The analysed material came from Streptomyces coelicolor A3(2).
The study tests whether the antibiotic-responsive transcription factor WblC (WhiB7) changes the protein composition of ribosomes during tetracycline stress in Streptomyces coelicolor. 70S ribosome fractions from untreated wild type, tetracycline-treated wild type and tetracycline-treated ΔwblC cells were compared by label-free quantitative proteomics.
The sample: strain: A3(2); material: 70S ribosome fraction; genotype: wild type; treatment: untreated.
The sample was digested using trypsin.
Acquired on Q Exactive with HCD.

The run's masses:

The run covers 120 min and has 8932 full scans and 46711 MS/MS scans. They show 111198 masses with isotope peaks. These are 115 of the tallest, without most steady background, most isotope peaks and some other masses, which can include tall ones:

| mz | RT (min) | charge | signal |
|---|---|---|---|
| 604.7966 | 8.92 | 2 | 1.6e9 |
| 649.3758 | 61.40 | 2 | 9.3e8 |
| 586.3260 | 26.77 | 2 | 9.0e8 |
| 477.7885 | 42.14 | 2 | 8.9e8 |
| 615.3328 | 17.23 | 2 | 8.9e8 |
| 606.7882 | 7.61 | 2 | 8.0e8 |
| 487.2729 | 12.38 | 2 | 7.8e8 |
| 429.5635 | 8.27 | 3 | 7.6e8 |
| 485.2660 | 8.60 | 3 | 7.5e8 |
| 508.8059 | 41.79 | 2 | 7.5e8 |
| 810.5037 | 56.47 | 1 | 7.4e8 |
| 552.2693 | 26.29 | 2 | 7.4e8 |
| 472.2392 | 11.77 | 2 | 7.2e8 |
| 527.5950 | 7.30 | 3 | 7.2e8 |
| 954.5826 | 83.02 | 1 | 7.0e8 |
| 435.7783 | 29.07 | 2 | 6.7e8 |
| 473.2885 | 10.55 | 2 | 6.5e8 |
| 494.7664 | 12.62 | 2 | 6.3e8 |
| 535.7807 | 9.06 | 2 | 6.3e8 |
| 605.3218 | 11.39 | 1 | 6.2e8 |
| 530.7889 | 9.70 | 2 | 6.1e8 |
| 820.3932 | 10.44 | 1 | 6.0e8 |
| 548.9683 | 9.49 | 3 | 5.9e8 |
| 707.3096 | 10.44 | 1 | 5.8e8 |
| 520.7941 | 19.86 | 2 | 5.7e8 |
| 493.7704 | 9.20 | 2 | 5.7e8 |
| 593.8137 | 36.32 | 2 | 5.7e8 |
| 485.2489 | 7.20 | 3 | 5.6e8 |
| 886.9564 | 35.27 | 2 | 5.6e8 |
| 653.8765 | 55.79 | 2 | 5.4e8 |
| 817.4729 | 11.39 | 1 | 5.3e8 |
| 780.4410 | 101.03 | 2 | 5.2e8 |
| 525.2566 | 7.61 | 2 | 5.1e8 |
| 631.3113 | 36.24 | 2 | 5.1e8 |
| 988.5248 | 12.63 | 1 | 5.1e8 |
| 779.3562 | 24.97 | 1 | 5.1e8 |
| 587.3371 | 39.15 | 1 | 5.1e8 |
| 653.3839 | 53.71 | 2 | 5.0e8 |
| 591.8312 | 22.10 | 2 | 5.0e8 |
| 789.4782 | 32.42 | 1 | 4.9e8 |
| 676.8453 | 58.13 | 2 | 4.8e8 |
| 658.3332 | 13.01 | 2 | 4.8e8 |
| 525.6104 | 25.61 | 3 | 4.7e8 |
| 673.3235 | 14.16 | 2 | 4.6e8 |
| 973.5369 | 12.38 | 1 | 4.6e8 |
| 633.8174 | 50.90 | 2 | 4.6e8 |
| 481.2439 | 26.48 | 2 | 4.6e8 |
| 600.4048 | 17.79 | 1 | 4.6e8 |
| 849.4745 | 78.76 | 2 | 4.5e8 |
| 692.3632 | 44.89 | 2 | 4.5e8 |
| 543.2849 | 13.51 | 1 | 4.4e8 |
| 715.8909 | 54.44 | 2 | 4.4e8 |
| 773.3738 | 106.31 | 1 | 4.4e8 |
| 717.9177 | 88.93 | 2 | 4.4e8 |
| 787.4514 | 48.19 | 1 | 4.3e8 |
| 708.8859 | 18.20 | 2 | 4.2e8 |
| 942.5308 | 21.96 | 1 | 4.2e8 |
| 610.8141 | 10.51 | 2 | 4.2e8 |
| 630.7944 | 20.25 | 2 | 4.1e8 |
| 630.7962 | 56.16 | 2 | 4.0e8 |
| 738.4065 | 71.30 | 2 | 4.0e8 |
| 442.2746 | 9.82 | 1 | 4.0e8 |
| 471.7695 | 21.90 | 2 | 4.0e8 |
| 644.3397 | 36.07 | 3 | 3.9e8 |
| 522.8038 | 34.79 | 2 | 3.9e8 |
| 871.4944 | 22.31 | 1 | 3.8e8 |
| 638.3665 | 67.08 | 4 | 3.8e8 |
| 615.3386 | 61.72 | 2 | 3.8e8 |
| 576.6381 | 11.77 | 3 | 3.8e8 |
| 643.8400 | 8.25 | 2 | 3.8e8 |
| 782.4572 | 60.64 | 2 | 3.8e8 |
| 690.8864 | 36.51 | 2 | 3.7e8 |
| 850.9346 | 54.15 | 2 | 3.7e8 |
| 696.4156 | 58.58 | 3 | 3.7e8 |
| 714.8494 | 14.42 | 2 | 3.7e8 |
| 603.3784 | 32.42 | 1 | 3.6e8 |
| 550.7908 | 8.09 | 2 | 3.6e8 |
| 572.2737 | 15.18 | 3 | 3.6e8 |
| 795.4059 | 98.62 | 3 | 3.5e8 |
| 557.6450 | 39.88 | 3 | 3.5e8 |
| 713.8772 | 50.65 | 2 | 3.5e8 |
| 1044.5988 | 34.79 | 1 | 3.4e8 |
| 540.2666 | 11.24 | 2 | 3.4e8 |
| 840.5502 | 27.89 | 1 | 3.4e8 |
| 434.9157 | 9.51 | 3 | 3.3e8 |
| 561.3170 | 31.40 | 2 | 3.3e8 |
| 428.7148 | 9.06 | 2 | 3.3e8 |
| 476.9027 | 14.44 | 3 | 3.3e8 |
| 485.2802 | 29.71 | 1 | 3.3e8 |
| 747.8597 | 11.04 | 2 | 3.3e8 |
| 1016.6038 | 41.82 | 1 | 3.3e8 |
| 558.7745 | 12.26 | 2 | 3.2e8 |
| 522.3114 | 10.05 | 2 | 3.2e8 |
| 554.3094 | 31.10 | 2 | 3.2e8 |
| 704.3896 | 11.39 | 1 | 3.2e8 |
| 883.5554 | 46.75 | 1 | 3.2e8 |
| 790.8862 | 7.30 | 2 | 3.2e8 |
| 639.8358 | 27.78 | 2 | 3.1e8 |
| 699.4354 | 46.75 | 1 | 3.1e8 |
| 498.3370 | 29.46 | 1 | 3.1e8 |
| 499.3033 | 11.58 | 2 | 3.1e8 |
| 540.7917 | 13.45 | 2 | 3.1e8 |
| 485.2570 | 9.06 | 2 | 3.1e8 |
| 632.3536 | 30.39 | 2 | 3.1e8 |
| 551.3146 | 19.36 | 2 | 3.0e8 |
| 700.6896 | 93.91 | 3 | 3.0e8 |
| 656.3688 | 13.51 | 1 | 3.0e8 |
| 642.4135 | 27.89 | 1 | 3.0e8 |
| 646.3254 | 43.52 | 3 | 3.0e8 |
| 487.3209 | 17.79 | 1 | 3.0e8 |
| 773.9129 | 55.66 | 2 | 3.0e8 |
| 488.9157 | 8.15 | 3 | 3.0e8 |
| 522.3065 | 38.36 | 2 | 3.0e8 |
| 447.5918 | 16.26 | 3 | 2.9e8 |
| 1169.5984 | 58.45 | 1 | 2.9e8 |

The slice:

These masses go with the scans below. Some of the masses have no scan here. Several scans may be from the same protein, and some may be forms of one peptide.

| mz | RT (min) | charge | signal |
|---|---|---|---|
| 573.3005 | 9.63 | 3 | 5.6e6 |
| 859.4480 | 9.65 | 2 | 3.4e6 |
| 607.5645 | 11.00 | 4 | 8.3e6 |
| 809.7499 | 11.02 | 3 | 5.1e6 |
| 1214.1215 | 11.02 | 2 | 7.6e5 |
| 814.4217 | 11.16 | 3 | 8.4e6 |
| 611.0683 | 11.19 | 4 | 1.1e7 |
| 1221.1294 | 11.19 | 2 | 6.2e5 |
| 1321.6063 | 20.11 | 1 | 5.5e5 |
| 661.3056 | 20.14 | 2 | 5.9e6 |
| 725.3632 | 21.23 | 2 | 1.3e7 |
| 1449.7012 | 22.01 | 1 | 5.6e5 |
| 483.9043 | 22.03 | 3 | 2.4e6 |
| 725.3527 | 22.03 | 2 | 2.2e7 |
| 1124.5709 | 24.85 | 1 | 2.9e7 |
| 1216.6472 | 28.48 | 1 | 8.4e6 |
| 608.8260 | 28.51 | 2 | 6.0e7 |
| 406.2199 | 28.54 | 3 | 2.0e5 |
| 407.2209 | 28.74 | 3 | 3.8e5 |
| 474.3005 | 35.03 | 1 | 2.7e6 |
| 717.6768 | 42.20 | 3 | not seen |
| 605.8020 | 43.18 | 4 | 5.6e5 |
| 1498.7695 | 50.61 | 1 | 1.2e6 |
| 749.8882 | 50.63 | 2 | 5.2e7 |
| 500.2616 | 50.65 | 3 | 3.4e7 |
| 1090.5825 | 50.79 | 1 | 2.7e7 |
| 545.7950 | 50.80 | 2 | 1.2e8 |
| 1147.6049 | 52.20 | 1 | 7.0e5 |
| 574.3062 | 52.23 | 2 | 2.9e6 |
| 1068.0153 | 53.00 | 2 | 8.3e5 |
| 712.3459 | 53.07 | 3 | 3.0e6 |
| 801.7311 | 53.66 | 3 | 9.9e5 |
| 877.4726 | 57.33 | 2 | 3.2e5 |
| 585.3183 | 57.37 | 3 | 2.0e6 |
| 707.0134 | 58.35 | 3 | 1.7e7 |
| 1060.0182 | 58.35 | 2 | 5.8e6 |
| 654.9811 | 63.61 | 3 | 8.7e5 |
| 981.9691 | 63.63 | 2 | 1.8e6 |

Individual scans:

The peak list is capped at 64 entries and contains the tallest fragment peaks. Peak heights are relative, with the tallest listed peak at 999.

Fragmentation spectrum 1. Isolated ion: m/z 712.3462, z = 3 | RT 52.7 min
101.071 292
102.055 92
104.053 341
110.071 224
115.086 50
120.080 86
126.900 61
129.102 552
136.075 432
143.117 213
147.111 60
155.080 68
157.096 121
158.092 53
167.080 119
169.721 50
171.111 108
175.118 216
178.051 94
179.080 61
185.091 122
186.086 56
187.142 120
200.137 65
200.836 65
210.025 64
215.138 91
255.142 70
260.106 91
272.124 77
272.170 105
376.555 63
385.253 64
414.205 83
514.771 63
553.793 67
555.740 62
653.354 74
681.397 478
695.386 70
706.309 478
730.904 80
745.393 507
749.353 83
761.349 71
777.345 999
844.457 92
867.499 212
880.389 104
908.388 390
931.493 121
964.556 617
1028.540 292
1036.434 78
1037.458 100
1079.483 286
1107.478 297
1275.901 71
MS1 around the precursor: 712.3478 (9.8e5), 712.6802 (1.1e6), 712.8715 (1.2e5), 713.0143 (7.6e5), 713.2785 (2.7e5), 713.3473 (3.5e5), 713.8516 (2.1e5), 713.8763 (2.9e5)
Annotated peaks:
* 101.07 = imm(Q)
* 102.06 = imm(E)
* 104.05 = imm(M)
* 129.10 = VG-CO internal
* 136.08 = imm(Y)
* 157.10 = VG internal
* 158.09 = y(1)-NH3
* 167.08 = PS-H2O internal
* 175.12 = y(1)
* 185.09 = PS internal
* 255.14 = y(2)-NH3
* 260.11 = MQ internal
* 272.17 = y(2)
* 385.25 = y(3)
* 414.21 = b(3)
* 514.77 = y(10)^2
* 681.40 = y(7)-CH4SO
* 706.31 = b(5)
* 745.39 = y(7)
* 749.35 = a(6)
* 777.35 = b(6)
* 844.46 = y(8)
* 867.50 = y(9)-CH4SO
* 880.39 = a(7)
* 908.39 = b(7)
* 931.49 = y(9)
* 1028.54 = y(10)
* 1036.43 = b(8)
* 1079.48 = a(9)
* 1107.48 = b(9)
Candidate sequences:
1. RQEYEAMQAPSVGGVM[+15.9949]LPR, 99%

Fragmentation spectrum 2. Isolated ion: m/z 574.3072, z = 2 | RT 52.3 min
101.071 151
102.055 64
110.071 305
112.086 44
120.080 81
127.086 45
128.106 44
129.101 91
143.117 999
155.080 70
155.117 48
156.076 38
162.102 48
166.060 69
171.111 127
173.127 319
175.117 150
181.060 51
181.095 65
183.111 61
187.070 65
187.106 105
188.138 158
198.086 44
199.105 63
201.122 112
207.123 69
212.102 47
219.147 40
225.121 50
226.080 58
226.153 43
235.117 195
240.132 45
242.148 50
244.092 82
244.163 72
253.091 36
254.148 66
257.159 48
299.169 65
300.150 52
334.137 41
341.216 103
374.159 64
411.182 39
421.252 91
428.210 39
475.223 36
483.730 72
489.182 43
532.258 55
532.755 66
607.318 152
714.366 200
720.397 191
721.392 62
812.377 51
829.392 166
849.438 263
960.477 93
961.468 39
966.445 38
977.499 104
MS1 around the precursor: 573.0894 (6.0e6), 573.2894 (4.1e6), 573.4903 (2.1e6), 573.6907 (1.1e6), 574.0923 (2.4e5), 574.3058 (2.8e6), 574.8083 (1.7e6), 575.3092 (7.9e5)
Annotated peaks:
* 101.07 = imm(Q)
* 102.06 = imm(E)
* 112.09 = imm(R-NH3)
* 120.08 = imm(F)
* 143.12 = a(1)
* 171.11 = b(1)
* 175.12 = y(1)
* 257.16 = y(2)-NH3
* 299.17 = b(2)
* 300.15 = ELG internal
* 334.14 = GEF internal
* 411.18 = b(3)-NH3
* 421.25 = y(3)
* 428.21 = b(3)
* 607.32 = y(5)
* 720.40 = y(6)
* 849.44 = y(7)
* 960.48 = y(8)-NH3
* 977.50 = y(8)
Candidate sequences:
1. [+57.0215]-LQELGEFVR, 90%

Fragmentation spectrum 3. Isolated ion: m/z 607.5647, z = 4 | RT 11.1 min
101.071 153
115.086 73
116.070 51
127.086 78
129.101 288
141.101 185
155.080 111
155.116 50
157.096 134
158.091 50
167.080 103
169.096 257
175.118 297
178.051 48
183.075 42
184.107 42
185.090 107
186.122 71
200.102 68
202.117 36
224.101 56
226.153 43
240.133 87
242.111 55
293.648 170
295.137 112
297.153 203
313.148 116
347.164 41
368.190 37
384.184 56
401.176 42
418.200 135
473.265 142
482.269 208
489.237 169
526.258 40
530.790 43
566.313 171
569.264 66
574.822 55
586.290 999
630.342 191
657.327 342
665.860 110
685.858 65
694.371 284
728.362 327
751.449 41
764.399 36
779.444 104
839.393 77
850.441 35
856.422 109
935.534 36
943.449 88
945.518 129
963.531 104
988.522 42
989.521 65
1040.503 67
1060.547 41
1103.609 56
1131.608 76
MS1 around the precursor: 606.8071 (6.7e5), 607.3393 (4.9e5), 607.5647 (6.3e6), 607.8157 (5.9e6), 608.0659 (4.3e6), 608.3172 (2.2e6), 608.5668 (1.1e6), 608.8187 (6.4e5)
Annotated peaks:
* 101.07 = imm(Q)
* 127.09 = b(3)-H2O^2
* 141.10 = AP-CO internal
* 155.08 = GP internal
* 157.10 = PS-CO internal
* 158.09 = y(1)-NH3
* 167.08 = PS-H2O internal
* 169.10 = AP internal
* 175.12 = y(1)
* 185.09 = PS internal
* 200.10 = AQ internal
* 224.10 = GPS-H2O internal
* 240.13 = AAP internal
* 242.11 = GPS internal
* 293.65 = y(6)^2
* 295.14 = PSQ-H2O internal
* 297.15 = PAQ internal
* 313.15 = PSQ internal
* 347.16 = y(3)
* 368.19 = PAQA internal
* 384.18 = SPAQ internal
* 401.18 = y(4)-NH3
* 418.20 = y(4)
* 473.27 = b(10)-H2O^2
* 482.27 = b(10)^2
* 489.24 = y(5)
* 530.79 = b(11)^2
* 566.31 = b(12)^2
* 569.26 = y(6)-NH3
* 586.29 = y(6)
* 630.34 = b(13)^2
* 657.33 = y(7)
* 665.86 = b(14)^2
* 685.86 = b(15)-NH3^2
* 694.37 = b(15)^2
* 728.36 = y(8)
* 751.45 = a(8)
* 779.44 = b(8)
* 839.39 = y(9)-NH3
* 850.44 = b(18)^2
* 856.42 = y(9)
* 935.53 = a(10)
* 943.45 = y(10)
* 945.52 = b(10)-H2O
* 963.53 = b(10)
* 1040.50 = y(11)
* 1060.55 = b(24)-H2O^2
* 1131.61 = b(12)
Candidate sequences:
1. KAAPRPSAPSPAQAGPSQAAPAAGDR, 99%

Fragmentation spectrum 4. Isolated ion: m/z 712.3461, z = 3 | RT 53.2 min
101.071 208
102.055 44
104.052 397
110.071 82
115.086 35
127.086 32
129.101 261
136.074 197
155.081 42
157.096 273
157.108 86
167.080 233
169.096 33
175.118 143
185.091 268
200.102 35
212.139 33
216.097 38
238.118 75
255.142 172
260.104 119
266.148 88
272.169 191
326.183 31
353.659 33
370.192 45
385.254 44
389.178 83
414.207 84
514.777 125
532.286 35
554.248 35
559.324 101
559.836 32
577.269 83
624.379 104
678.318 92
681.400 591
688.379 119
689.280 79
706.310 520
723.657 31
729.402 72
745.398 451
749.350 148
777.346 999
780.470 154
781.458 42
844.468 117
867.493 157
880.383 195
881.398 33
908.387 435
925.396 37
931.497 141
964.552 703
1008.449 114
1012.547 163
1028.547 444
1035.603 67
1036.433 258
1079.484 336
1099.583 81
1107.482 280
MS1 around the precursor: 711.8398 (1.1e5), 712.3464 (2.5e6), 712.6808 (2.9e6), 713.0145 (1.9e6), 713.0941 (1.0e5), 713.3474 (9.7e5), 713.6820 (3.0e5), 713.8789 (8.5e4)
Same precursor as scan 1. Shared peaks include scan 1's y(1), y(2), y(3), y(7), y(8), y(9), y(10) and y(10)^2.
Annotated peaks:
* 101.07 = imm(Q)
* 102.06 = imm(E)
* 104.05 = imm(M)
* 129.10 = VG-CO internal
* 136.07 = imm(Y)
* 157.10 = VG internal
* 157.11 = y(1)-H2O
* 167.08 = PS-H2O internal
* 169.10 = AP internal
* 175.12 = y(1)
* 185.09 = PS internal
* 200.10 = QA internal
* 255.14 = y(2)-NH3
* 260.10 = MQ internal
* 272.17 = y(2)
* 353.66 = b(5)^2
* 385.25 = y(3)
* 389.18 = b(6)^2
* 414.21 = b(3)
* 514.78 = y(10)^2
* 532.29 = y(4)
* 554.25 = b(9)^2
* 577.27 = b(4)
* 624.38 = y(6)-CH4SO
* 678.32 = a(5)
* 681.40 = y(7)-CH4SO
* 688.38 = y(6)
* 689.28 = b(5)-NH3
* 706.31 = b(5)
* 745.40 = y(7)
* 749.35 = a(6)
* 777.35 = b(6)
* 780.47 = y(8)-CH4SO
* 844.47 = y(8)
* 867.49 = y(9)-CH4SO
* 908.39 = b(7)
* 931.50 = y(9)
* 964.55 = y(10)-CH4SO
* 1028.55 = y(10)
* 1079.48 = a(9)
* 1099.58 = y(11)
* 1107.48 = b(9)
Candidate sequences:
1. RQEYEAMQAPSVGGVM[+15.9949]LPR, 99%

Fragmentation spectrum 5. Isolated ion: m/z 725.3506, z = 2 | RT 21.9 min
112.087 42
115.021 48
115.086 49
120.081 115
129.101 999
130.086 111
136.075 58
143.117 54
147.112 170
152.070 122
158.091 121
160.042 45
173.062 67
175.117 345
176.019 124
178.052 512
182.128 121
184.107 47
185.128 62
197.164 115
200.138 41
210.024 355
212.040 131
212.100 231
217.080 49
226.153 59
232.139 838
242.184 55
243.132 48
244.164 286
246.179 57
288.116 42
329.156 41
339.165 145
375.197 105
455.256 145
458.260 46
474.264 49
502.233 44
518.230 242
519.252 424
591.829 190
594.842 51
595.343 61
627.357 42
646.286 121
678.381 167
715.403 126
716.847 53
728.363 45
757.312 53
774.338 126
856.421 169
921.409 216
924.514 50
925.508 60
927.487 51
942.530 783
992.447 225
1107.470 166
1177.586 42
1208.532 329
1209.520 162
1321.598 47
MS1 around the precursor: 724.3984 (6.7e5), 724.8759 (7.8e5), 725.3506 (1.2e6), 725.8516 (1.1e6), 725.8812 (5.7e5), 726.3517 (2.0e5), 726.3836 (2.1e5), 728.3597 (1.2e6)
Annotated peaks:
* 112.09 = imm(R-NH3)
* 120.08 = imm(F)
* 158.09 = y(1)-NH3
* 175.12 = y(1)
* 232.14 = y(2)
* 242.18 = b(2)
* 288.12 = TDA internal
* 329.16 = y(3)-H2O
* 458.26 = b(4)
* 518.23 = y(6)
* 646.29 = y(7)
* 716.85 = parent-NH3^2
* 757.31 = y(8)-NH3
* 774.34 = y(8)
* 921.41 = y(9)
* 992.45 = y(10)
* 1107.47 = y(11)
* 1208.53 = y(12)
* 1321.60 = y(13)
Candidate sequences:
1. KLTDAFQQGGGN[+0.9840]GR, 95%

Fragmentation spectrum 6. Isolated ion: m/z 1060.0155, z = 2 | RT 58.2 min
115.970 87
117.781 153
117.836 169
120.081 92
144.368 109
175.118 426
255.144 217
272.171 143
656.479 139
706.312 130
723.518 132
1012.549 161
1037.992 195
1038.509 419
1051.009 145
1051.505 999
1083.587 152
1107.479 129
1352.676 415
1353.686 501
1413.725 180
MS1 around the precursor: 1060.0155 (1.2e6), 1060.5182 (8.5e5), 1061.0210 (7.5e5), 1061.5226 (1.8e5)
Against scan 4, this peptide measures about 16.00 Da lighter. The peaks in common include scan 4's b(5), b(9), y(1) and y(2). Shifted by that mass: that scan's y(10) to 1012.55, y(11) to 1083.59.
Annotated peaks:
* 175.12 = y(1)
* 255.14 = y(2)-NH3
* 272.17 = y(2)
* 706.31 = b(5)
* 1012.55 = y(10)
* 1051.01 = parent-H2O^2
* 1051.51 = parent-NH3^2
* 1083.59 = y(11)
* 1107.48 = b(9)
* 1413.73 = y(14)
Candidate sequences:
1. RQEYEAMQAPSVGGVMLPR, 90%

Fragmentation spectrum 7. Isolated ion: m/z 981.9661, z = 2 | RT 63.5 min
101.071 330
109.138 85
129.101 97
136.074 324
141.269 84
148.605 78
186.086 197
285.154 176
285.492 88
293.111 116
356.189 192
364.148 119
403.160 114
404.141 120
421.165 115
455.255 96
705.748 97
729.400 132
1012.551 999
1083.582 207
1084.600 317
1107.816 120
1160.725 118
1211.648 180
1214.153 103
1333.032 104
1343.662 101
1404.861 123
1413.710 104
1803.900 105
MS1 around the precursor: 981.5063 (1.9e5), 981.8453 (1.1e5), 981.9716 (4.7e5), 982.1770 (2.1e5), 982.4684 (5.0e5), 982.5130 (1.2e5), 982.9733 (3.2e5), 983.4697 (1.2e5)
Relative to scan 6, this peptide measures about 156.10 Da lighter. The peaks in common include scan 6's y(10), y(11) and y(14).
Annotated peaks:
* 101.07 = a(1)
* 136.07 = imm(Y)
* 293.11 = EY internal
* 364.15 = YEA internal
* 403.16 = b(3)-H2O
* 404.14 = b(3)-NH3
* 421.17 = b(3)
* 729.40 = y(7)
* 1012.55 = y(10)
* 1083.58 = y(11)
* 1211.65 = y(12)
* 1413.71 = y(14)
Candidate sequences:
1. QEYEAMQAPSVGGVMLPR, 90%

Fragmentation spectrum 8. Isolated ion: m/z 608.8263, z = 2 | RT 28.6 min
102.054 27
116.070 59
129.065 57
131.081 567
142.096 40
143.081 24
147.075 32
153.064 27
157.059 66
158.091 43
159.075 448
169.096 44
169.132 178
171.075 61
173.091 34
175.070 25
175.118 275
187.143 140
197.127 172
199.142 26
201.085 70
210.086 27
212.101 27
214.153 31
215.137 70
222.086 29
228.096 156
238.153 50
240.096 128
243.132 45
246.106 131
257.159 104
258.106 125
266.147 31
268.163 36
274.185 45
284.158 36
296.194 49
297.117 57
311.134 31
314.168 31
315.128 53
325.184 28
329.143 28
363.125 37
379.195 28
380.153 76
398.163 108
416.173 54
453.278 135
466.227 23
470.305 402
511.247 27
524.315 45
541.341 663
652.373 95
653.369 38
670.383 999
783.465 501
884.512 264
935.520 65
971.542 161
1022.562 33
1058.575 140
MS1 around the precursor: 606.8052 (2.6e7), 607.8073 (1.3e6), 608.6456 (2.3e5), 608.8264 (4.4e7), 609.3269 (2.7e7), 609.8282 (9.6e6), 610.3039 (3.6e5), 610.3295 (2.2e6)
Annotated peaks:
* 102.05 = imm(E)
* 131.08 = a(2)
* 147.08 = SS-CO internal
* 157.06 = SS-H2O internal
* 158.09 = y(1)-NH3
* 159.08 = b(2)
* 169.10 = AP internal
* 169.13 = PV-CO internal
* 173.09 = EA-CO internal
* 175.07 = SS internal
* 175.12 = y(1)
* 187.14 = TI-CO internal
* 197.13 = PV internal
* 199.14 = VV internal
* 201.09 = EA internal
* 215.14 = TI internal
* 228.10 = b(3)-H2O
* 243.13 = IE internal
* 246.11 = b(3)
* 257.16 = y(2)-NH3
* 268.16 = APV internal
* 274.19 = y(2)
* 296.19 = PVV internal
* 314.17 = IEA internal
* 315.13 = b(4)-H2O
* 416.17 = b(5)-H2O
* 453.28 = y(4)-NH3
* 470.31 = y(4)
* 524.32 = y(5)-NH3
* 541.34 = y(5)
* 652.37 = y(6)-H2O
* 670.38 = y(6)
* 783.47 = y(7)
* 884.51 = y(8)
* 971.54 = y(9)
* 1058.58 = y(10)
Candidate sequences:
1. SASSTIEAPVVR, 99%

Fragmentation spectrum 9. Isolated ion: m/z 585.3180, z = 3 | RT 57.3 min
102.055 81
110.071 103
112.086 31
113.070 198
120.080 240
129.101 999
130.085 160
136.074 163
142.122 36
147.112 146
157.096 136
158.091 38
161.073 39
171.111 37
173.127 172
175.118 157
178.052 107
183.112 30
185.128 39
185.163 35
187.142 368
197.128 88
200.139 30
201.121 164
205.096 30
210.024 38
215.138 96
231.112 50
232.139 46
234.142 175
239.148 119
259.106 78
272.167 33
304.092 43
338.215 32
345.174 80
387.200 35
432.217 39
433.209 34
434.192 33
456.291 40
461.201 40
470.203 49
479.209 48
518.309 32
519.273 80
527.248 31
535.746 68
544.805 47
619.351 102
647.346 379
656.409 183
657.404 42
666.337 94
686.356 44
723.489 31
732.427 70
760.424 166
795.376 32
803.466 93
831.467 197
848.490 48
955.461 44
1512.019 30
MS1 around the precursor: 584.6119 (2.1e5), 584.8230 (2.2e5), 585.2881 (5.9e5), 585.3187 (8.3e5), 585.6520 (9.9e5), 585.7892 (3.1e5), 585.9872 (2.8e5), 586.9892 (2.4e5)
Annotated peaks:
* 102.06 = imm(E)
* 112.09 = imm(R-NH3)
* 120.08 = b(2)-NH3^2
* 129.10 = y(1)-H2O
* 130.09 = y(1)-NH3
* 136.07 = imm(Y)
* 147.11 = y(1)
* 234.14 = y(2)
* 239.15 = b(2)-NH3
* 338.22 = b(3)-NH3
* 345.17 = y(3)-H2O
* 518.31 = b(4)
* 519.27 = y(5)
* 544.81 = b(9)^2
* 619.35 = a(5)
* 647.35 = b(5)
* 666.34 = y(6)
* 760.42 = b(6)
* 795.38 = y(7)
* 803.47 = a(7)
* 831.47 = b(7)
Candidate sequences:
1. VRVYELAKEFGVESK, 99%

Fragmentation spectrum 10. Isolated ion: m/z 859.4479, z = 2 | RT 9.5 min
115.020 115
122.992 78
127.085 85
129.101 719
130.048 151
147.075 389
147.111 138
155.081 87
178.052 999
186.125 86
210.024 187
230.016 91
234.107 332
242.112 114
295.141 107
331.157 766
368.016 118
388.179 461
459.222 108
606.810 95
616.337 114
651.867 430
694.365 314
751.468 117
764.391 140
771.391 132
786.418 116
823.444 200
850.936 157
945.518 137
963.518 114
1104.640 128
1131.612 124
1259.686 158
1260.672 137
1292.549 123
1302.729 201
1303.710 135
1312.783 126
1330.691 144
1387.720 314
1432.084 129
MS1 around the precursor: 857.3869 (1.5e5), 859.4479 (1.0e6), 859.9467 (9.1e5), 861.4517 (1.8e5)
Relative to scan 3, the neutral mass is about 709.35 Da lighter. Shared peaks include that scan's b(10), b(12) and b(15)^2. Shifted by that mass: that scan's y(9) to 147.08 (y(1) here), y(10) to 234.11 (y(2) here), y(11) to 331.16 (y(3) here).
Annotated peaks:
* 127.09 = GP-CO internal
* 130.05 = y(1)-NH3
* 147.08 = y(1)
* 155.08 = GP internal
* 234.11 = y(2)
* 242.11 = GPS internal
* 331.16 = y(3)
* 388.18 = y(4)
* 459.22 = y(5)
* 694.37 = b(15)^2
* 786.42 = b(17)^2
* 850.94 = parent-NH3^2
* 945.52 = b(10)-H2O
* 963.52 = b(10)
* 1131.61 = b(12)
* 1259.69 = b(13)
* 1330.69 = b(14)
* 1387.72 = b(15)
Candidate sequences:
1. KAAPRPSAPSPAQAGPSQ, 90%

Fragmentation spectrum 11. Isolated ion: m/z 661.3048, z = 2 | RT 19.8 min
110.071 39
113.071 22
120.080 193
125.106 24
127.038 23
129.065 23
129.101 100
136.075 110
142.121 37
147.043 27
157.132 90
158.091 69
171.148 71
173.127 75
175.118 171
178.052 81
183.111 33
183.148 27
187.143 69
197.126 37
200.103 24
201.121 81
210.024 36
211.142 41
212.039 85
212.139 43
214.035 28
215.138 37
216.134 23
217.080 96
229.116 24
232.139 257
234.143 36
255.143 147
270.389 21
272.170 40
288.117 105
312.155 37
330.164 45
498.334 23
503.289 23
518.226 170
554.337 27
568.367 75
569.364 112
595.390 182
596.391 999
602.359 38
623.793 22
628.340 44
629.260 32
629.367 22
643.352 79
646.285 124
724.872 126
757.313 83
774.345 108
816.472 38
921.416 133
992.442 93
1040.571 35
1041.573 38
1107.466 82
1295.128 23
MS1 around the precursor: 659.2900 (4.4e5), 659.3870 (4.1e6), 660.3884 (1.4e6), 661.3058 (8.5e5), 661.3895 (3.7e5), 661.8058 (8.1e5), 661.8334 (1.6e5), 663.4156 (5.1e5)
Compared with scan 5, the neutral mass is about 128.09 Da lighter. Recurring here: that scan's y(1), y(2), y(6), y(7), y(8), y(9), y(10) and y(11). Moved by the same mass: scan 5's b(4) to 330.16 (b(3) here).
Annotated peaks:
* 120.08 = imm(F)
* 158.09 = y(1)-NH3
* 175.12 = y(1)
* 187.14 = a(2)
* 197.13 = b(2)-H2O
* 215.14 = b(2)
* 232.14 = y(2)
* 288.12 = TDA internal
* 312.16 = b(3)-H2O
* 330.16 = b(3)
* 518.23 = y(6)
* 629.26 = y(7)-NH3
* 646.29 = y(7)
* 757.31 = y(8)-NH3
* 774.35 = y(8)
* 921.42 = y(9)
* 992.44 = y(10)
* 1107.47 = y(11)
Candidate sequences:
1. LTDAFQQGGGN[+0.9840]GR, 98%

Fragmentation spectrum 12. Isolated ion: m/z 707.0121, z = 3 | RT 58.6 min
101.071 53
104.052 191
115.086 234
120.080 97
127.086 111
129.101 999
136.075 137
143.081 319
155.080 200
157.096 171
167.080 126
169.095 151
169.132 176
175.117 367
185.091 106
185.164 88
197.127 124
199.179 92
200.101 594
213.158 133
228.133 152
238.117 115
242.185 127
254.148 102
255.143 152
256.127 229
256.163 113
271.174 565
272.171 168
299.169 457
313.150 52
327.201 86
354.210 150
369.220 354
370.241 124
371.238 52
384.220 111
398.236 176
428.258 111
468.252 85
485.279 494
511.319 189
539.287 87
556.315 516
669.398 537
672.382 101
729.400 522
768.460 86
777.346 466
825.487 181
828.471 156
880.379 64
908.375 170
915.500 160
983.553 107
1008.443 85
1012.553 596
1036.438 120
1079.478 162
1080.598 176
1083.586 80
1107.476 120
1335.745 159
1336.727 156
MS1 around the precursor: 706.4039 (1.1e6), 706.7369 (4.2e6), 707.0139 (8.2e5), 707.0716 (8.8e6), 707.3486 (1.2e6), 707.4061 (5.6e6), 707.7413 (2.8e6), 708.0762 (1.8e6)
The same neutral mass as scan 6, at another charge and at about the same time. Shared peaks include scan 6's b(9), y(1), y(2), y(10) and y(11).
Annotated peaks:
* 101.07 = imm(Q)
* 104.05 = imm(M)
* 136.08 = imm(Y)
* 175.12 = y(1)
* 238.12 = APS-H2O internal
* 255.14 = y(2)-NH3
* 256.13 = APS internal
* 272.17 = y(2)
* 672.38 = y(6)
* 729.40 = y(7)
* 777.35 = b(6)
* 828.47 = y(8)
* 908.38 = b(7)
* 915.50 = y(9)
* 1008.44 = a(8)
* 1012.55 = y(10)
* 1036.44 = b(8)
* 1079.48 = a(9)
* 1083.59 = y(11)
* 1107.48 = b(9)
Candidate sequences:
1. RQEYEAMQAPSVGGVMLPR, 99%

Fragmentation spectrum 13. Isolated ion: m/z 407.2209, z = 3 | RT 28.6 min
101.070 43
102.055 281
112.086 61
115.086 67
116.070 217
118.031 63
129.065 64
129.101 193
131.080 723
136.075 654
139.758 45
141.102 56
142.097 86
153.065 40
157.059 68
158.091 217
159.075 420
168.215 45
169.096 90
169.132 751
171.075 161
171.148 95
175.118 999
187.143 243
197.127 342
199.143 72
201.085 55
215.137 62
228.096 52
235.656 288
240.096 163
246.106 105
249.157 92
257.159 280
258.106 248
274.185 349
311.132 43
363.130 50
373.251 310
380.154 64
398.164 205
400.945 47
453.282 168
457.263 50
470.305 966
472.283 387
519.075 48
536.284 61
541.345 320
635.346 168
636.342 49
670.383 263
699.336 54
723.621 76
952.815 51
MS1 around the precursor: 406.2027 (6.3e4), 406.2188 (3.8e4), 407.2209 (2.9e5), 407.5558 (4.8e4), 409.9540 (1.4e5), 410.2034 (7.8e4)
Annotated peaks:
* 102.06 = imm(E)
* 112.09 = imm(R-NH3)
* 131.08 = a(2)
* 141.10 = AP-CO internal
* 158.09 = y(1)-NH3
* 159.08 = b(2)
* 169.10 = AP internal
* 169.13 = PV-CO internal
* 171.15 = VV-CO internal
* 175.12 = y(1)
* 187.14 = TI-CO internal
* 197.13 = PV internal
* 199.14 = VV internal
* 201.09 = EA internal
* 215.14 = TI internal
* 228.10 = b(3)-H2O
* 235.66 = y(4)^2
* 246.11 = b(3)
* 257.16 = y(2)-NH3
* 274.19 = y(2)
* 373.25 = y(3)
* 453.28 = y(4)-NH3
* 470.31 = y(4)
* 541.35 = y(5)
* 670.38 = y(6)
Candidate sequences:
1. SASSTIEAPVVR at M+3, 90%

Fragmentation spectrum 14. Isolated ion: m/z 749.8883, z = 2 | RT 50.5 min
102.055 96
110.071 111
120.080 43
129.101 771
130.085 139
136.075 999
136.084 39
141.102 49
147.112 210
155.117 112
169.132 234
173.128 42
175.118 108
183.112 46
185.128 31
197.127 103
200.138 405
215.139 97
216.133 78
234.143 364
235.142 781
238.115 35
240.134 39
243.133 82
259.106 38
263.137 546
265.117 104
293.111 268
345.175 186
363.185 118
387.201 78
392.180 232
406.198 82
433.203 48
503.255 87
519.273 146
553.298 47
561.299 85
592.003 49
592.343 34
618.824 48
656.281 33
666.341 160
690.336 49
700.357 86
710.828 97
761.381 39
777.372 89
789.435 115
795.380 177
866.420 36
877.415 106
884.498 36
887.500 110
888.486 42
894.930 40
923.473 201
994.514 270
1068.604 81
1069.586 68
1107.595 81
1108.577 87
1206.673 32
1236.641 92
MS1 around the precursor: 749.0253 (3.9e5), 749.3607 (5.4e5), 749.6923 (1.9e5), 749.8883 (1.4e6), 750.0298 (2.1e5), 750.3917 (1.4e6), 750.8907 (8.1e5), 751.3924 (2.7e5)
Against scan 9, this peptide measures about 255.17 Da lighter. The peaks in common include that scan's y(1), y(2), y(5), y(6) and y(7). Shifted by that mass: scan 9's b(4) to 263.14 (b(2) here), b(5) to 392.18 (b(3) here).
Annotated peaks:
* 102.06 = imm(E)
* 120.08 = imm(F)
* 129.10 = y(1)-H2O
* 130.09 = y(1)-NH3
* 136.08 = imm(Y)
* 147.11 = y(1)
* 185.13 = LA internal
* 200.14 = AK internal
* 215.14 = EL-CO internal
* 216.13 = y(2)-H2O
* 234.14 = y(2)
* 235.14 = a(2)
* 243.13 = EL internal
* 263.14 = b(2)
* 265.12 = YE-CO internal
* 293.11 = YE internal
* 345.18 = y(3)-H2O
* 363.19 = y(3)
* 392.18 = b(3)
* 433.20 = EFGV internal
* 519.27 = y(5)
* 618.82 = y(11)^2
* 666.34 = y(6)
* 700.36 = y(12)^2
* 777.37 = y(7)-H2O
* 795.38 = y(7)
* 923.47 = y(8)
* 994.51 = y(9)
* 1107.60 = y(10)
* 1236.64 = y(11)
Candidate sequences:
1. VYELAKEFGVESK, 99%

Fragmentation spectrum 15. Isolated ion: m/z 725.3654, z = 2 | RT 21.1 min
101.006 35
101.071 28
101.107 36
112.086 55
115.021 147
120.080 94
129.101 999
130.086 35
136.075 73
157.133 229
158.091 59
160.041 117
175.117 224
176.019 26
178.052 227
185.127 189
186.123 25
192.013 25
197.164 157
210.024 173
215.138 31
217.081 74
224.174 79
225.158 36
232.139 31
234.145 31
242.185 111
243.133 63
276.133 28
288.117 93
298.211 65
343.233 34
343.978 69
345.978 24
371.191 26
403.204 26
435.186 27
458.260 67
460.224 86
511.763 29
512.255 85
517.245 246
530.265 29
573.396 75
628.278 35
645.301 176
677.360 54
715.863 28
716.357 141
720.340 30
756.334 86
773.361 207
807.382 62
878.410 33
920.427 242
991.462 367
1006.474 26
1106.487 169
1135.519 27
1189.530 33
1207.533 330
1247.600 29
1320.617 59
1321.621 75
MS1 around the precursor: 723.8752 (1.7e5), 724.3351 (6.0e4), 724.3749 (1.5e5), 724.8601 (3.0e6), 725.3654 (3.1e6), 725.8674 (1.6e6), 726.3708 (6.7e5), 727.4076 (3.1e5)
Annotated peaks:
* 101.07 = imm(Q)
* 101.11 = a(1)
* 112.09 = imm(R-NH3)
* 120.08 = imm(F)
* 158.09 = y(1)-NH3
* 175.12 = y(1)
* 215.14 = LT internal
* 217.08 = TD internal
* 224.17 = b(2)-H2O
* 225.16 = b(2)-NH3
* 232.14 = y(2)
* 242.19 = b(2)
* 276.13 = FQ internal
* 288.12 = TDA internal
* 343.23 = b(3)
* 403.20 = y(4)
* 435.19 = TDAF internal
* 458.26 = b(4)
* 460.22 = y(5)
* 517.25 = y(6)
* 628.28 = y(7)-NH3
* 645.30 = y(7)
* 715.86 = parent-H2O^2
* 716.36 = parent-NH3^2
* 756.33 = y(8)-NH3
* 773.36 = y(8)
* 920.43 = y(9)
* 991.46 = y(10)
* 1106.49 = y(11)
* 1189.53 = y(12)-H2O
* 1207.53 = y(12)
* 1320.62 = y(13)
* 1321.62 = y(13) 13C
Candidate sequences:
1. KLTDAFQQGGGNGR at M+1, 99%

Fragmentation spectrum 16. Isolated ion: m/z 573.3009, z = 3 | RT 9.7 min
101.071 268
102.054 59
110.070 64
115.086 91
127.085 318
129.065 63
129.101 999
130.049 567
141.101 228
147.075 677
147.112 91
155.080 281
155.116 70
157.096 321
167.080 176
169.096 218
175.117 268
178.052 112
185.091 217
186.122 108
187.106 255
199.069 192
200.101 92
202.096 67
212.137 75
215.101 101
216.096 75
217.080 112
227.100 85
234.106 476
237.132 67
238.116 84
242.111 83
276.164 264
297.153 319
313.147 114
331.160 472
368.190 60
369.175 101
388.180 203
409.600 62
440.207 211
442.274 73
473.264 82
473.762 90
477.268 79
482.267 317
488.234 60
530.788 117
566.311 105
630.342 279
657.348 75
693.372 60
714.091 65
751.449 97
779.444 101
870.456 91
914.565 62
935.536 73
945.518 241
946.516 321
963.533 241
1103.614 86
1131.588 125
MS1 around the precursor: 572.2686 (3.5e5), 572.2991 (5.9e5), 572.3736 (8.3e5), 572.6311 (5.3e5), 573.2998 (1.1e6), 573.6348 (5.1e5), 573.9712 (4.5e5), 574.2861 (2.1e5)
The same neutral mass as scan 10, at another charge and at about the same time. Recurring here: scan 10's b(10), y(1), y(2), y(3) and y(4).
Annotated peaks:
* 101.07 = imm(Q)
* 127.09 = b(3)-H2O^2
* 129.07 = y(1)-H2O
* 130.05 = y(1)-NH3
* 141.10 = AP-CO internal
* 147.08 = y(1)
* 155.08 = GP internal
* 157.10 = PS-CO internal
* 167.08 = PS-H2O internal
* 169.10 = AP internal
* 185.09 = PS internal
* 200.10 = AQ internal
* 216.10 = y(2)-H2O
* 217.08 = y(2)-NH3
* 234.11 = y(2)
* 242.11 = GPS internal
* 297.15 = PAQ internal
* 313.15 = y(3)-H2O
* 331.16 = y(3)
* 368.19 = PAQA internal
* 388.18 = y(4)
* 440.21 = PSAPS internal
* 473.26 = b(10)-H2O^2
* 473.76 = b(10)-NH3^2
* 482.27 = b(10)^2
* 530.79 = b(11)^2
* 566.31 = b(12)^2
* 630.34 = b(13)^2
* 657.35 = b(14)-NH3^2
* 751.45 = a(8)
* 779.44 = b(8)
* 935.54 = a(10)
* 945.52 = b(10)-H2O
* 946.52 = b(10)-NH3
* 963.53 = b(10)
Candidate sequences:
1. KAAPRPSAPSPAQAGPSQ, 90%

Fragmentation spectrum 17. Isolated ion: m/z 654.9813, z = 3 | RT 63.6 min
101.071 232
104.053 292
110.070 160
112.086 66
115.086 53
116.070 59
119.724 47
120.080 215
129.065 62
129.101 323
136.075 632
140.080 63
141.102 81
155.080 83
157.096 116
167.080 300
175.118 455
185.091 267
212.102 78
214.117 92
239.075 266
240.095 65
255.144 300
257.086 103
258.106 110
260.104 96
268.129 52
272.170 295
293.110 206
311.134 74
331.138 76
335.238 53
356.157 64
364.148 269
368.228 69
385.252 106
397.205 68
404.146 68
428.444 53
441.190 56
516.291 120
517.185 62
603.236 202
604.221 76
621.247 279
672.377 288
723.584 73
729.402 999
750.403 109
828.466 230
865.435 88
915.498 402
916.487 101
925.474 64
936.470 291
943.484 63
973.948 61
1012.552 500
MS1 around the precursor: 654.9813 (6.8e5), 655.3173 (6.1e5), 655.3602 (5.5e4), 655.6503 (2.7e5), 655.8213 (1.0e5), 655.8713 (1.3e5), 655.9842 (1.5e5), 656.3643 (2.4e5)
Relative to scan 12, the neutral mass is about 156.09 Da lighter. The peaks in common include that scan's y(1), y(2), y(6), y(7), y(8), y(9) and y(10). Shifted by that mass: scan 12's b(6) to 621.25 (b(5) here).
Annotated peaks:
* 101.07 = a(1)
* 104.05 = imm(M)
* 112.09 = imm(R-NH3)
* 129.10 = VG-CO internal
* 136.08 = imm(Y)
* 157.10 = VG internal
* 167.08 = PS-H2O internal
* 175.12 = y(1)
* 185.09 = PS internal
* 214.12 = VGG internal
* 240.10 = b(2)-H2O
* 255.14 = y(2)-NH3
* 258.11 = b(2)
* 260.10 = MQ internal
* 272.17 = y(2)
* 293.11 = EY internal
* 331.14 = AMQ internal
* 364.15 = YEA internal
* 368.23 = y(3)-NH3
* 385.25 = y(3)
* 404.15 = b(3)-NH3
* 516.29 = y(4)
* 603.24 = b(5)-H2O
* 604.22 = b(5)-NH3
* 621.25 = b(5)
* 672.38 = y(6)
* 729.40 = y(7)
* 828.47 = y(8)
* 915.50 = y(9)
* 1012.55 = y(10)
Candidate sequences:
1. QEYEAMQAPSVGGVMLPR, 99%

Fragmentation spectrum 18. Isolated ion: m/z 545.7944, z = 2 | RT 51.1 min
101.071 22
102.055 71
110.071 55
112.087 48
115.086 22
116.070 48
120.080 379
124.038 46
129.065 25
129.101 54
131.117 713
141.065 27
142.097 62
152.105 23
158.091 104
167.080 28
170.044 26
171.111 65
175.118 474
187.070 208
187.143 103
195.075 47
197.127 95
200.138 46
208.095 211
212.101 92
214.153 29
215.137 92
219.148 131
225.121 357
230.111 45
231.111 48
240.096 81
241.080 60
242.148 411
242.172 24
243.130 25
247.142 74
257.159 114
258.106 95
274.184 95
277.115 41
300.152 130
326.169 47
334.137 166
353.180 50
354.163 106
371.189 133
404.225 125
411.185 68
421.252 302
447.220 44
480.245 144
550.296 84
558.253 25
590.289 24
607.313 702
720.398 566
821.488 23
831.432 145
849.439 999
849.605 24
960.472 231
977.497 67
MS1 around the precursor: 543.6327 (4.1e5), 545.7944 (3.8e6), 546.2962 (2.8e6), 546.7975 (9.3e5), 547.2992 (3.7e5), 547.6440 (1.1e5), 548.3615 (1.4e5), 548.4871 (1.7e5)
Relative to scan 2, the neutral mass is about 57.03 Da lighter. Recurring here: scan 2's y(1), y(3), y(5), y(6), y(7) and y(8). Shifted by that mass: that scan's b(2) to 242.15, b(3) to 371.19.
Annotated peaks:
* 101.07 = imm(Q)
* 102.06 = imm(E)
* 112.09 = imm(R-NH3)
* 120.08 = imm(F)
* 158.09 = y(1)-NH3
* 171.11 = LG internal
* 175.12 = y(1)
* 187.07 = GE internal
* 214.15 = a(2)
* 215.14 = EL-CO internal
* 219.15 = FV-CO internal
* 225.12 = b(2)-NH3
* 230.11 = QE-CO internal
* 240.10 = QE-H2O internal
* 242.15 = b(2)
* 243.13 = EL internal
* 247.14 = FV internal
* 257.16 = y(2)-NH3
* 258.11 = QE internal
* 274.18 = y(2)
* 277.12 = EF internal
* 300.15 = ELG internal
* 334.14 = GEF internal
* 353.18 = b(3)-H2O
* 354.16 = b(3)-NH3
* 371.19 = b(3)
* 404.23 = y(3)-NH3
* 421.25 = y(3)
* 447.22 = LGEF internal
* 480.25 = y(8)-H2O^2
* 550.30 = y(4)
* 590.29 = y(5)-NH3
* 607.31 = y(5)
* 720.40 = y(6)
* 831.43 = y(7)-H2O
* 849.44 = y(7)
* 960.47 = y(8)-NH3
* 977.50 = y(8)
Candidate sequences:
1. LQELGEFVR, 99%

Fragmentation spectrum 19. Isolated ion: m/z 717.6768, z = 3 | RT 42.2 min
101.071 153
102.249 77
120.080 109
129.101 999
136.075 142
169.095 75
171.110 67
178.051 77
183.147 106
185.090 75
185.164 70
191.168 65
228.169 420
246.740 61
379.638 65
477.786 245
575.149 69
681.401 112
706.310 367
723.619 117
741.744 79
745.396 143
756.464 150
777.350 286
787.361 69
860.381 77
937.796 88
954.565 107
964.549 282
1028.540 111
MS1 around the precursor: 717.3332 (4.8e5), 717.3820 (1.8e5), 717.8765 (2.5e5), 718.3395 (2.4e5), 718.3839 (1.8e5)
Against scan 1, this peptide measures about 15.99 Da heavier. The peaks in common include that scan's b(5), b(6), y(7) and y(10).
Annotated peaks:
* 101.07 = imm(Q)
* 136.08 = imm(Y)
* 681.40 = y(7)-CH4SO
* 706.31 = b(5)
* 745.40 = y(7)
* 777.35 = b(6)
* 1028.54 = y(10)
Candidate sequences:
1. RQEYEAM[+15.9949]QAPSVGGVM[+15.9949]LPR, 60%
2. other, 40%

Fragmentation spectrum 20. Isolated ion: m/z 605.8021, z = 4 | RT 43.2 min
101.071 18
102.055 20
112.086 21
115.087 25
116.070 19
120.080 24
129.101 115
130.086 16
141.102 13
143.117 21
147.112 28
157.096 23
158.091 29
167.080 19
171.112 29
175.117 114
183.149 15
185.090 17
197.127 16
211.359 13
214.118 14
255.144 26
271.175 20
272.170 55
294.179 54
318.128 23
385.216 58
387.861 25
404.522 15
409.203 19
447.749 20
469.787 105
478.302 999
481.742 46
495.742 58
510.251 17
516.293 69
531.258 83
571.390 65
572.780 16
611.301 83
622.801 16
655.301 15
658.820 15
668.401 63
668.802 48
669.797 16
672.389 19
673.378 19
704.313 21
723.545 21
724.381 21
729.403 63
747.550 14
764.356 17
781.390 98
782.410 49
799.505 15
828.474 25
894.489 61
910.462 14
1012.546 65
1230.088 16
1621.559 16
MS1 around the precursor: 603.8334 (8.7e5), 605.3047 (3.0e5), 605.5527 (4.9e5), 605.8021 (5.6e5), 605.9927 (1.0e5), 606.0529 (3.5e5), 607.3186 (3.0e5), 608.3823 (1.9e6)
Annotated peaks:
* 101.07 = a(1)
* 102.06 = imm(E)
* 112.09 = imm(R-NH3)
* 158.09 = y(1)-NH3
* 175.12 = y(1)
* 214.12 = VGG internal
* 255.14 = y(2)-NH3
* 272.17 = y(2)
* 495.74 = b(7)^2
* 516.29 = y(4)
* 531.26 = b(8)^2
* 668.80 = b(10)^2
* 672.39 = y(6)
* 704.31 = b(11)^2
* 729.40 = y(7)
* 828.47 = y(8)
* 1012.55 = y(10)
Candidate sequences:
1. QRRQEYEAM[+15.9949]QAPSVGGVMLPR at M+1, 99%

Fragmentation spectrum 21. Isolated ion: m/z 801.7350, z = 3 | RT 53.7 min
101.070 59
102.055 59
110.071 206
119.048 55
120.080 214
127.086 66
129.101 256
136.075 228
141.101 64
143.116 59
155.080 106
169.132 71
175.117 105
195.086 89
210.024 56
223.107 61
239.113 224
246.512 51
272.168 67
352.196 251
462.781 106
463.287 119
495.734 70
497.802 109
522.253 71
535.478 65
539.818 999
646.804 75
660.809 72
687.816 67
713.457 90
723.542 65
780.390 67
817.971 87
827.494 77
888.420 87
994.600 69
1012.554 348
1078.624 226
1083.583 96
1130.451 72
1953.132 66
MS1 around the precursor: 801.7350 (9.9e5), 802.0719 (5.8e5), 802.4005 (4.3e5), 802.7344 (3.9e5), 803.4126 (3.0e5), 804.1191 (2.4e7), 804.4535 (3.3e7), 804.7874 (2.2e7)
Relative to scan 6, this peptide measures about 284.17 Da heavier. Recurring here: that scan's y(1), y(2), y(10) and y(11).
Annotated peaks:
* 101.07 = a(1)
* 102.06 = imm(E)
* 136.08 = imm(Y)
* 175.12 = y(1)
* 272.17 = y(2)
* 495.73 = b(7)^2
* 522.25 = b(8)-H2O^2
* 660.81 = b(10)^2
* 687.82 = b(11)-NH3^2
* 1012.55 = y(10)
* 1083.58 = y(11)
Candidate sequences:
1. QRRQEYEAMQAPSVGGVMLPR, 90%

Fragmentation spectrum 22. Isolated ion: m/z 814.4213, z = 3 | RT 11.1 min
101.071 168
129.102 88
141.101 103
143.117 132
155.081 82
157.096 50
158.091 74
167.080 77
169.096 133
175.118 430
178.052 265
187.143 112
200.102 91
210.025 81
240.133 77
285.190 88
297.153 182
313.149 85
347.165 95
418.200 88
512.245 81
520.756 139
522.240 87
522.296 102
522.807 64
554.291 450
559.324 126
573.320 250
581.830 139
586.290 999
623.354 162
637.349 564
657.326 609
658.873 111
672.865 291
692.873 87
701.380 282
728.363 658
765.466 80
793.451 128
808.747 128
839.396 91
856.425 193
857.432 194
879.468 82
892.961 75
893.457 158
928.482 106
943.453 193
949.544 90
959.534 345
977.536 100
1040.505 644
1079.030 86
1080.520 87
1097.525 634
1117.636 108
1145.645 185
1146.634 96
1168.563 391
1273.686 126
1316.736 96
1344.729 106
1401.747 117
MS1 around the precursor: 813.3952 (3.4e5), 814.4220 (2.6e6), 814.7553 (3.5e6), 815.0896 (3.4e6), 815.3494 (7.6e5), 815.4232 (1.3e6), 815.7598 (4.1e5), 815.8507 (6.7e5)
Compared with scan 3, the neutral mass is about 14.01 Da heavier. Shared peaks include scan 3's y(3), y(4), y(6), y(7), y(8), y(9), y(10) and y(11). Shifted by that mass, divided by the ion's charge: scan 3's b(10) to 977.54, b(12)^2 to 573.32, b(13)^2 to 637.35, b(14)^2 to 672.87, b(15)^2 to 701.38.
Annotated peaks:
* 101.07 = imm(Q)
* 141.10 = AP-CO internal
* 155.08 = GP internal
* 158.09 = y(1)-NH3
* 169.10 = AP internal
* 175.12 = y(1)
* 200.10 = AQ internal
* 240.13 = AAP internal
* 285.19 = b(3)
* 297.15 = PAQ internal
* 313.15 = PSQ internal
* 347.17 = y(3)
* 418.20 = y(4)
* 512.25 = y(11)-NH3^2
* 520.76 = y(11)^2
* 573.32 = b(12)^2
* 586.29 = y(6)
* 637.35 = b(13)^2
* 657.33 = y(7)
* 672.87 = b(14)^2
* 701.38 = b(15)^2
* 728.36 = y(8)
* 808.75 = parent-NH3^3
* 839.40 = y(9)-NH3
* 856.43 = y(9)
* 857.43 = y(9) 13C
* 892.96 = b(19)^2
* 893.46 = b(19)^2 13C
* 928.48 = b(20)^2
* 943.45 = y(10)
* 959.53 = b(10)-H2O
* 977.54 = b(10)
* 1040.51 = y(11)
* 1079.03 = y(23)^2
* 1097.53 = y(12)
* 1168.56 = y(13)
* 1273.69 = b(13)
* 1316.74 = a(14)
* 1344.73 = b(14)
* 1401.75 = b(15)
Candidate sequences:
1. K[+14.0157]AAPRPSAPSPAQAGPSQAAPAAGDR, 90%

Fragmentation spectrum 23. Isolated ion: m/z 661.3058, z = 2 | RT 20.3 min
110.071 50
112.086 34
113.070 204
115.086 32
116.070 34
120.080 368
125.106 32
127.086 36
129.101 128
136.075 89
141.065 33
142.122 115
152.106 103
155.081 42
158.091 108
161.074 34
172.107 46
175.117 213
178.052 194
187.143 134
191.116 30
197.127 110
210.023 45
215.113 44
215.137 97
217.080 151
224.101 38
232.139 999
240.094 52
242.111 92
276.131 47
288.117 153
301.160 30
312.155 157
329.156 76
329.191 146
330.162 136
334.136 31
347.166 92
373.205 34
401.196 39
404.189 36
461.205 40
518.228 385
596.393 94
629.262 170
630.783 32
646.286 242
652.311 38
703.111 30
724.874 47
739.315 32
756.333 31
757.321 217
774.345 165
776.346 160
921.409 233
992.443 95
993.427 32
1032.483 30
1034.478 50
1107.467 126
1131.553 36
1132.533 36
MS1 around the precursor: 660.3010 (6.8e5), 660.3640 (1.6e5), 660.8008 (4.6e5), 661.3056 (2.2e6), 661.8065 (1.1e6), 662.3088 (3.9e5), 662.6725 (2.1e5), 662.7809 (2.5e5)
The same precursor as scan 11. Recurring here: scan 11's y(1), y(2), y(6), y(7), y(8), y(9), y(10) and y(11).
Annotated peaks:
* 112.09 = imm(R-NH3)
* 120.08 = imm(F)
* 158.09 = y(1)-NH3
* 175.12 = y(1)
* 187.14 = a(2)
* 197.13 = b(2)-H2O
* 215.11 = y(2)-NH3
* 215.14 = b(2)
* 217.08 = TD internal
* 232.14 = y(2)
* 276.13 = FQ internal
* 288.12 = TDA internal
* 312.16 = b(3)-H2O
* 329.16 = y(3)-H2O
* 330.16 = b(3)
* 334.14 = DAF internal
* 347.17 = y(3)
* 373.21 = a(4)
* 401.20 = b(4)
* 404.19 = y(4)
* 461.21 = y(5)
* 518.23 = y(6)
* 629.26 = y(7)-NH3
* 646.29 = y(7)
* 757.32 = y(8)-NH3
* 774.35 = y(8)
* 921.41 = y(9)
* 992.44 = y(10)
* 1107.47 = y(11)
Candidate sequences:
1. LTDAFQQGGGN[+0.9840]GR, 99%

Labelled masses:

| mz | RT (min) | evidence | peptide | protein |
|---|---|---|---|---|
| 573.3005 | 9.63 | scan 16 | KAAPRPSAPSPAQAGPSQ | infB |
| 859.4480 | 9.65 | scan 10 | KAAPRPSAPSPAQAGPSQ | infB |
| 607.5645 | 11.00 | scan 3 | KAAPRPSAPSPAQAGPSQAAPAAGDR | infB |
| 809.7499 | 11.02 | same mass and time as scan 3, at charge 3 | KAAPRPSAPSPAQAGPSQAAPAAGDR | infB |
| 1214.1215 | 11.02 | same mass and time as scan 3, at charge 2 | KAAPRPSAPSPAQAGPSQAAPAAGDR | infB |
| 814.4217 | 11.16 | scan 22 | K[+14.0157]AAPRPSAPSPAQAGPSQAAPAAGDR | infB |
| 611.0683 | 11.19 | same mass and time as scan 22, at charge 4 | K[+14.0157]AAPRPSAPSPAQAGPSQAAPAAGDR | infB |
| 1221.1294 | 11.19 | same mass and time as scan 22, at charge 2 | K[+14.0157]AAPRPSAPSPAQAGPSQAAPAAGDR | infB |
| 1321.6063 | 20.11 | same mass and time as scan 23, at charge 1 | LTDAFQQGGGN[+0.9840]GR | infB |
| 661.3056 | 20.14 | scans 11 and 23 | LTDAFQQGGGN[+0.9840]GR | infB |
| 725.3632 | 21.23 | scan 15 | KLTDAFQQGGGNGR at M+1 | infB |
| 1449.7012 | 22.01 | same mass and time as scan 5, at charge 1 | KLTDAFQQGGGN[+0.9840]GR | infB |
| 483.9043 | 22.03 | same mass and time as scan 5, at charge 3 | KLTDAFQQGGGN[+0.9840]GR | infB |
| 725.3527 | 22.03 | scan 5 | KLTDAFQQGGGN[+0.9840]GR | infB |
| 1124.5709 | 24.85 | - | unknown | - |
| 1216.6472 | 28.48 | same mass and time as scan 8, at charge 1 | SASSTIEAPVVR | infB |
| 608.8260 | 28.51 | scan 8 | SASSTIEAPVVR | infB |
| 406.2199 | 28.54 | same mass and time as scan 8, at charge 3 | SASSTIEAPVVR | infB |
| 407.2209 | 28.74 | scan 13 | SASSTIEAPVVR at M+3 | infB |
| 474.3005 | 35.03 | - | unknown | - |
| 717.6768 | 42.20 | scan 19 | RQEYEAM[+15.9949]QAPSVGGVM[+15.9949]LPR (uncertain) | infB, if the peptide is right |
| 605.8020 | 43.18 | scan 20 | QRRQEYEAM[+15.9949]QAPSVGGVMLPR at M+1 | infB |
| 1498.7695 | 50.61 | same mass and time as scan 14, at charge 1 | VYELAKEFGVESK | infB |
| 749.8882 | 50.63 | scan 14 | VYELAKEFGVESK | infB |
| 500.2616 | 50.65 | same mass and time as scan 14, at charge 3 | VYELAKEFGVESK | infB |
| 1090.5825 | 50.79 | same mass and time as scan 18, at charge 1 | LQELGEFVR | infB |
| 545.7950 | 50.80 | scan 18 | LQELGEFVR | infB |
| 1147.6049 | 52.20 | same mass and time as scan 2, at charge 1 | [+57.0215]-LQELGEFVR | infB |
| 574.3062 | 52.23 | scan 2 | [+57.0215]-LQELGEFVR | infB |
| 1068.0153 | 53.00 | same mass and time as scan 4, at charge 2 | RQEYEAMQAPSVGGVM[+15.9949]LPR | infB |
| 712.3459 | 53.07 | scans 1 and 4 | RQEYEAMQAPSVGGVM[+15.9949]LPR | infB |
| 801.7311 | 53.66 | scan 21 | QRRQEYEAMQAPSVGGVMLPR | infB |
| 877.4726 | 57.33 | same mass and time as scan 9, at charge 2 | VRVYELAKEFGVESK | infB |
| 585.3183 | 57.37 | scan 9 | VRVYELAKEFGVESK | infB |
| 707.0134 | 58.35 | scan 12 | RQEYEAMQAPSVGGVMLPR | infB |
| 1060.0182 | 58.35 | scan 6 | RQEYEAMQAPSVGGVMLPR | infB |
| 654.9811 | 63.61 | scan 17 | QEYEAMQAPSVGGVMLPR | infB |
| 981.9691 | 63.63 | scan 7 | QEYEAMQAPSVGGVMLPR | infB |

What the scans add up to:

- Scans 1, 2, 3, 4, 5, 6, 7, 8, 9, 10, 11, 12, 13, 14, 15, 16, 17, 18, 20, 21, 22 and 23: 11 peptides of Translation initiation factor IF-2 (infB, Q8CJQ8). These scans cover residues 4-18, 24-58, 68-93 and 413-433 of its 1033 residues. Scan 19 may belong here too.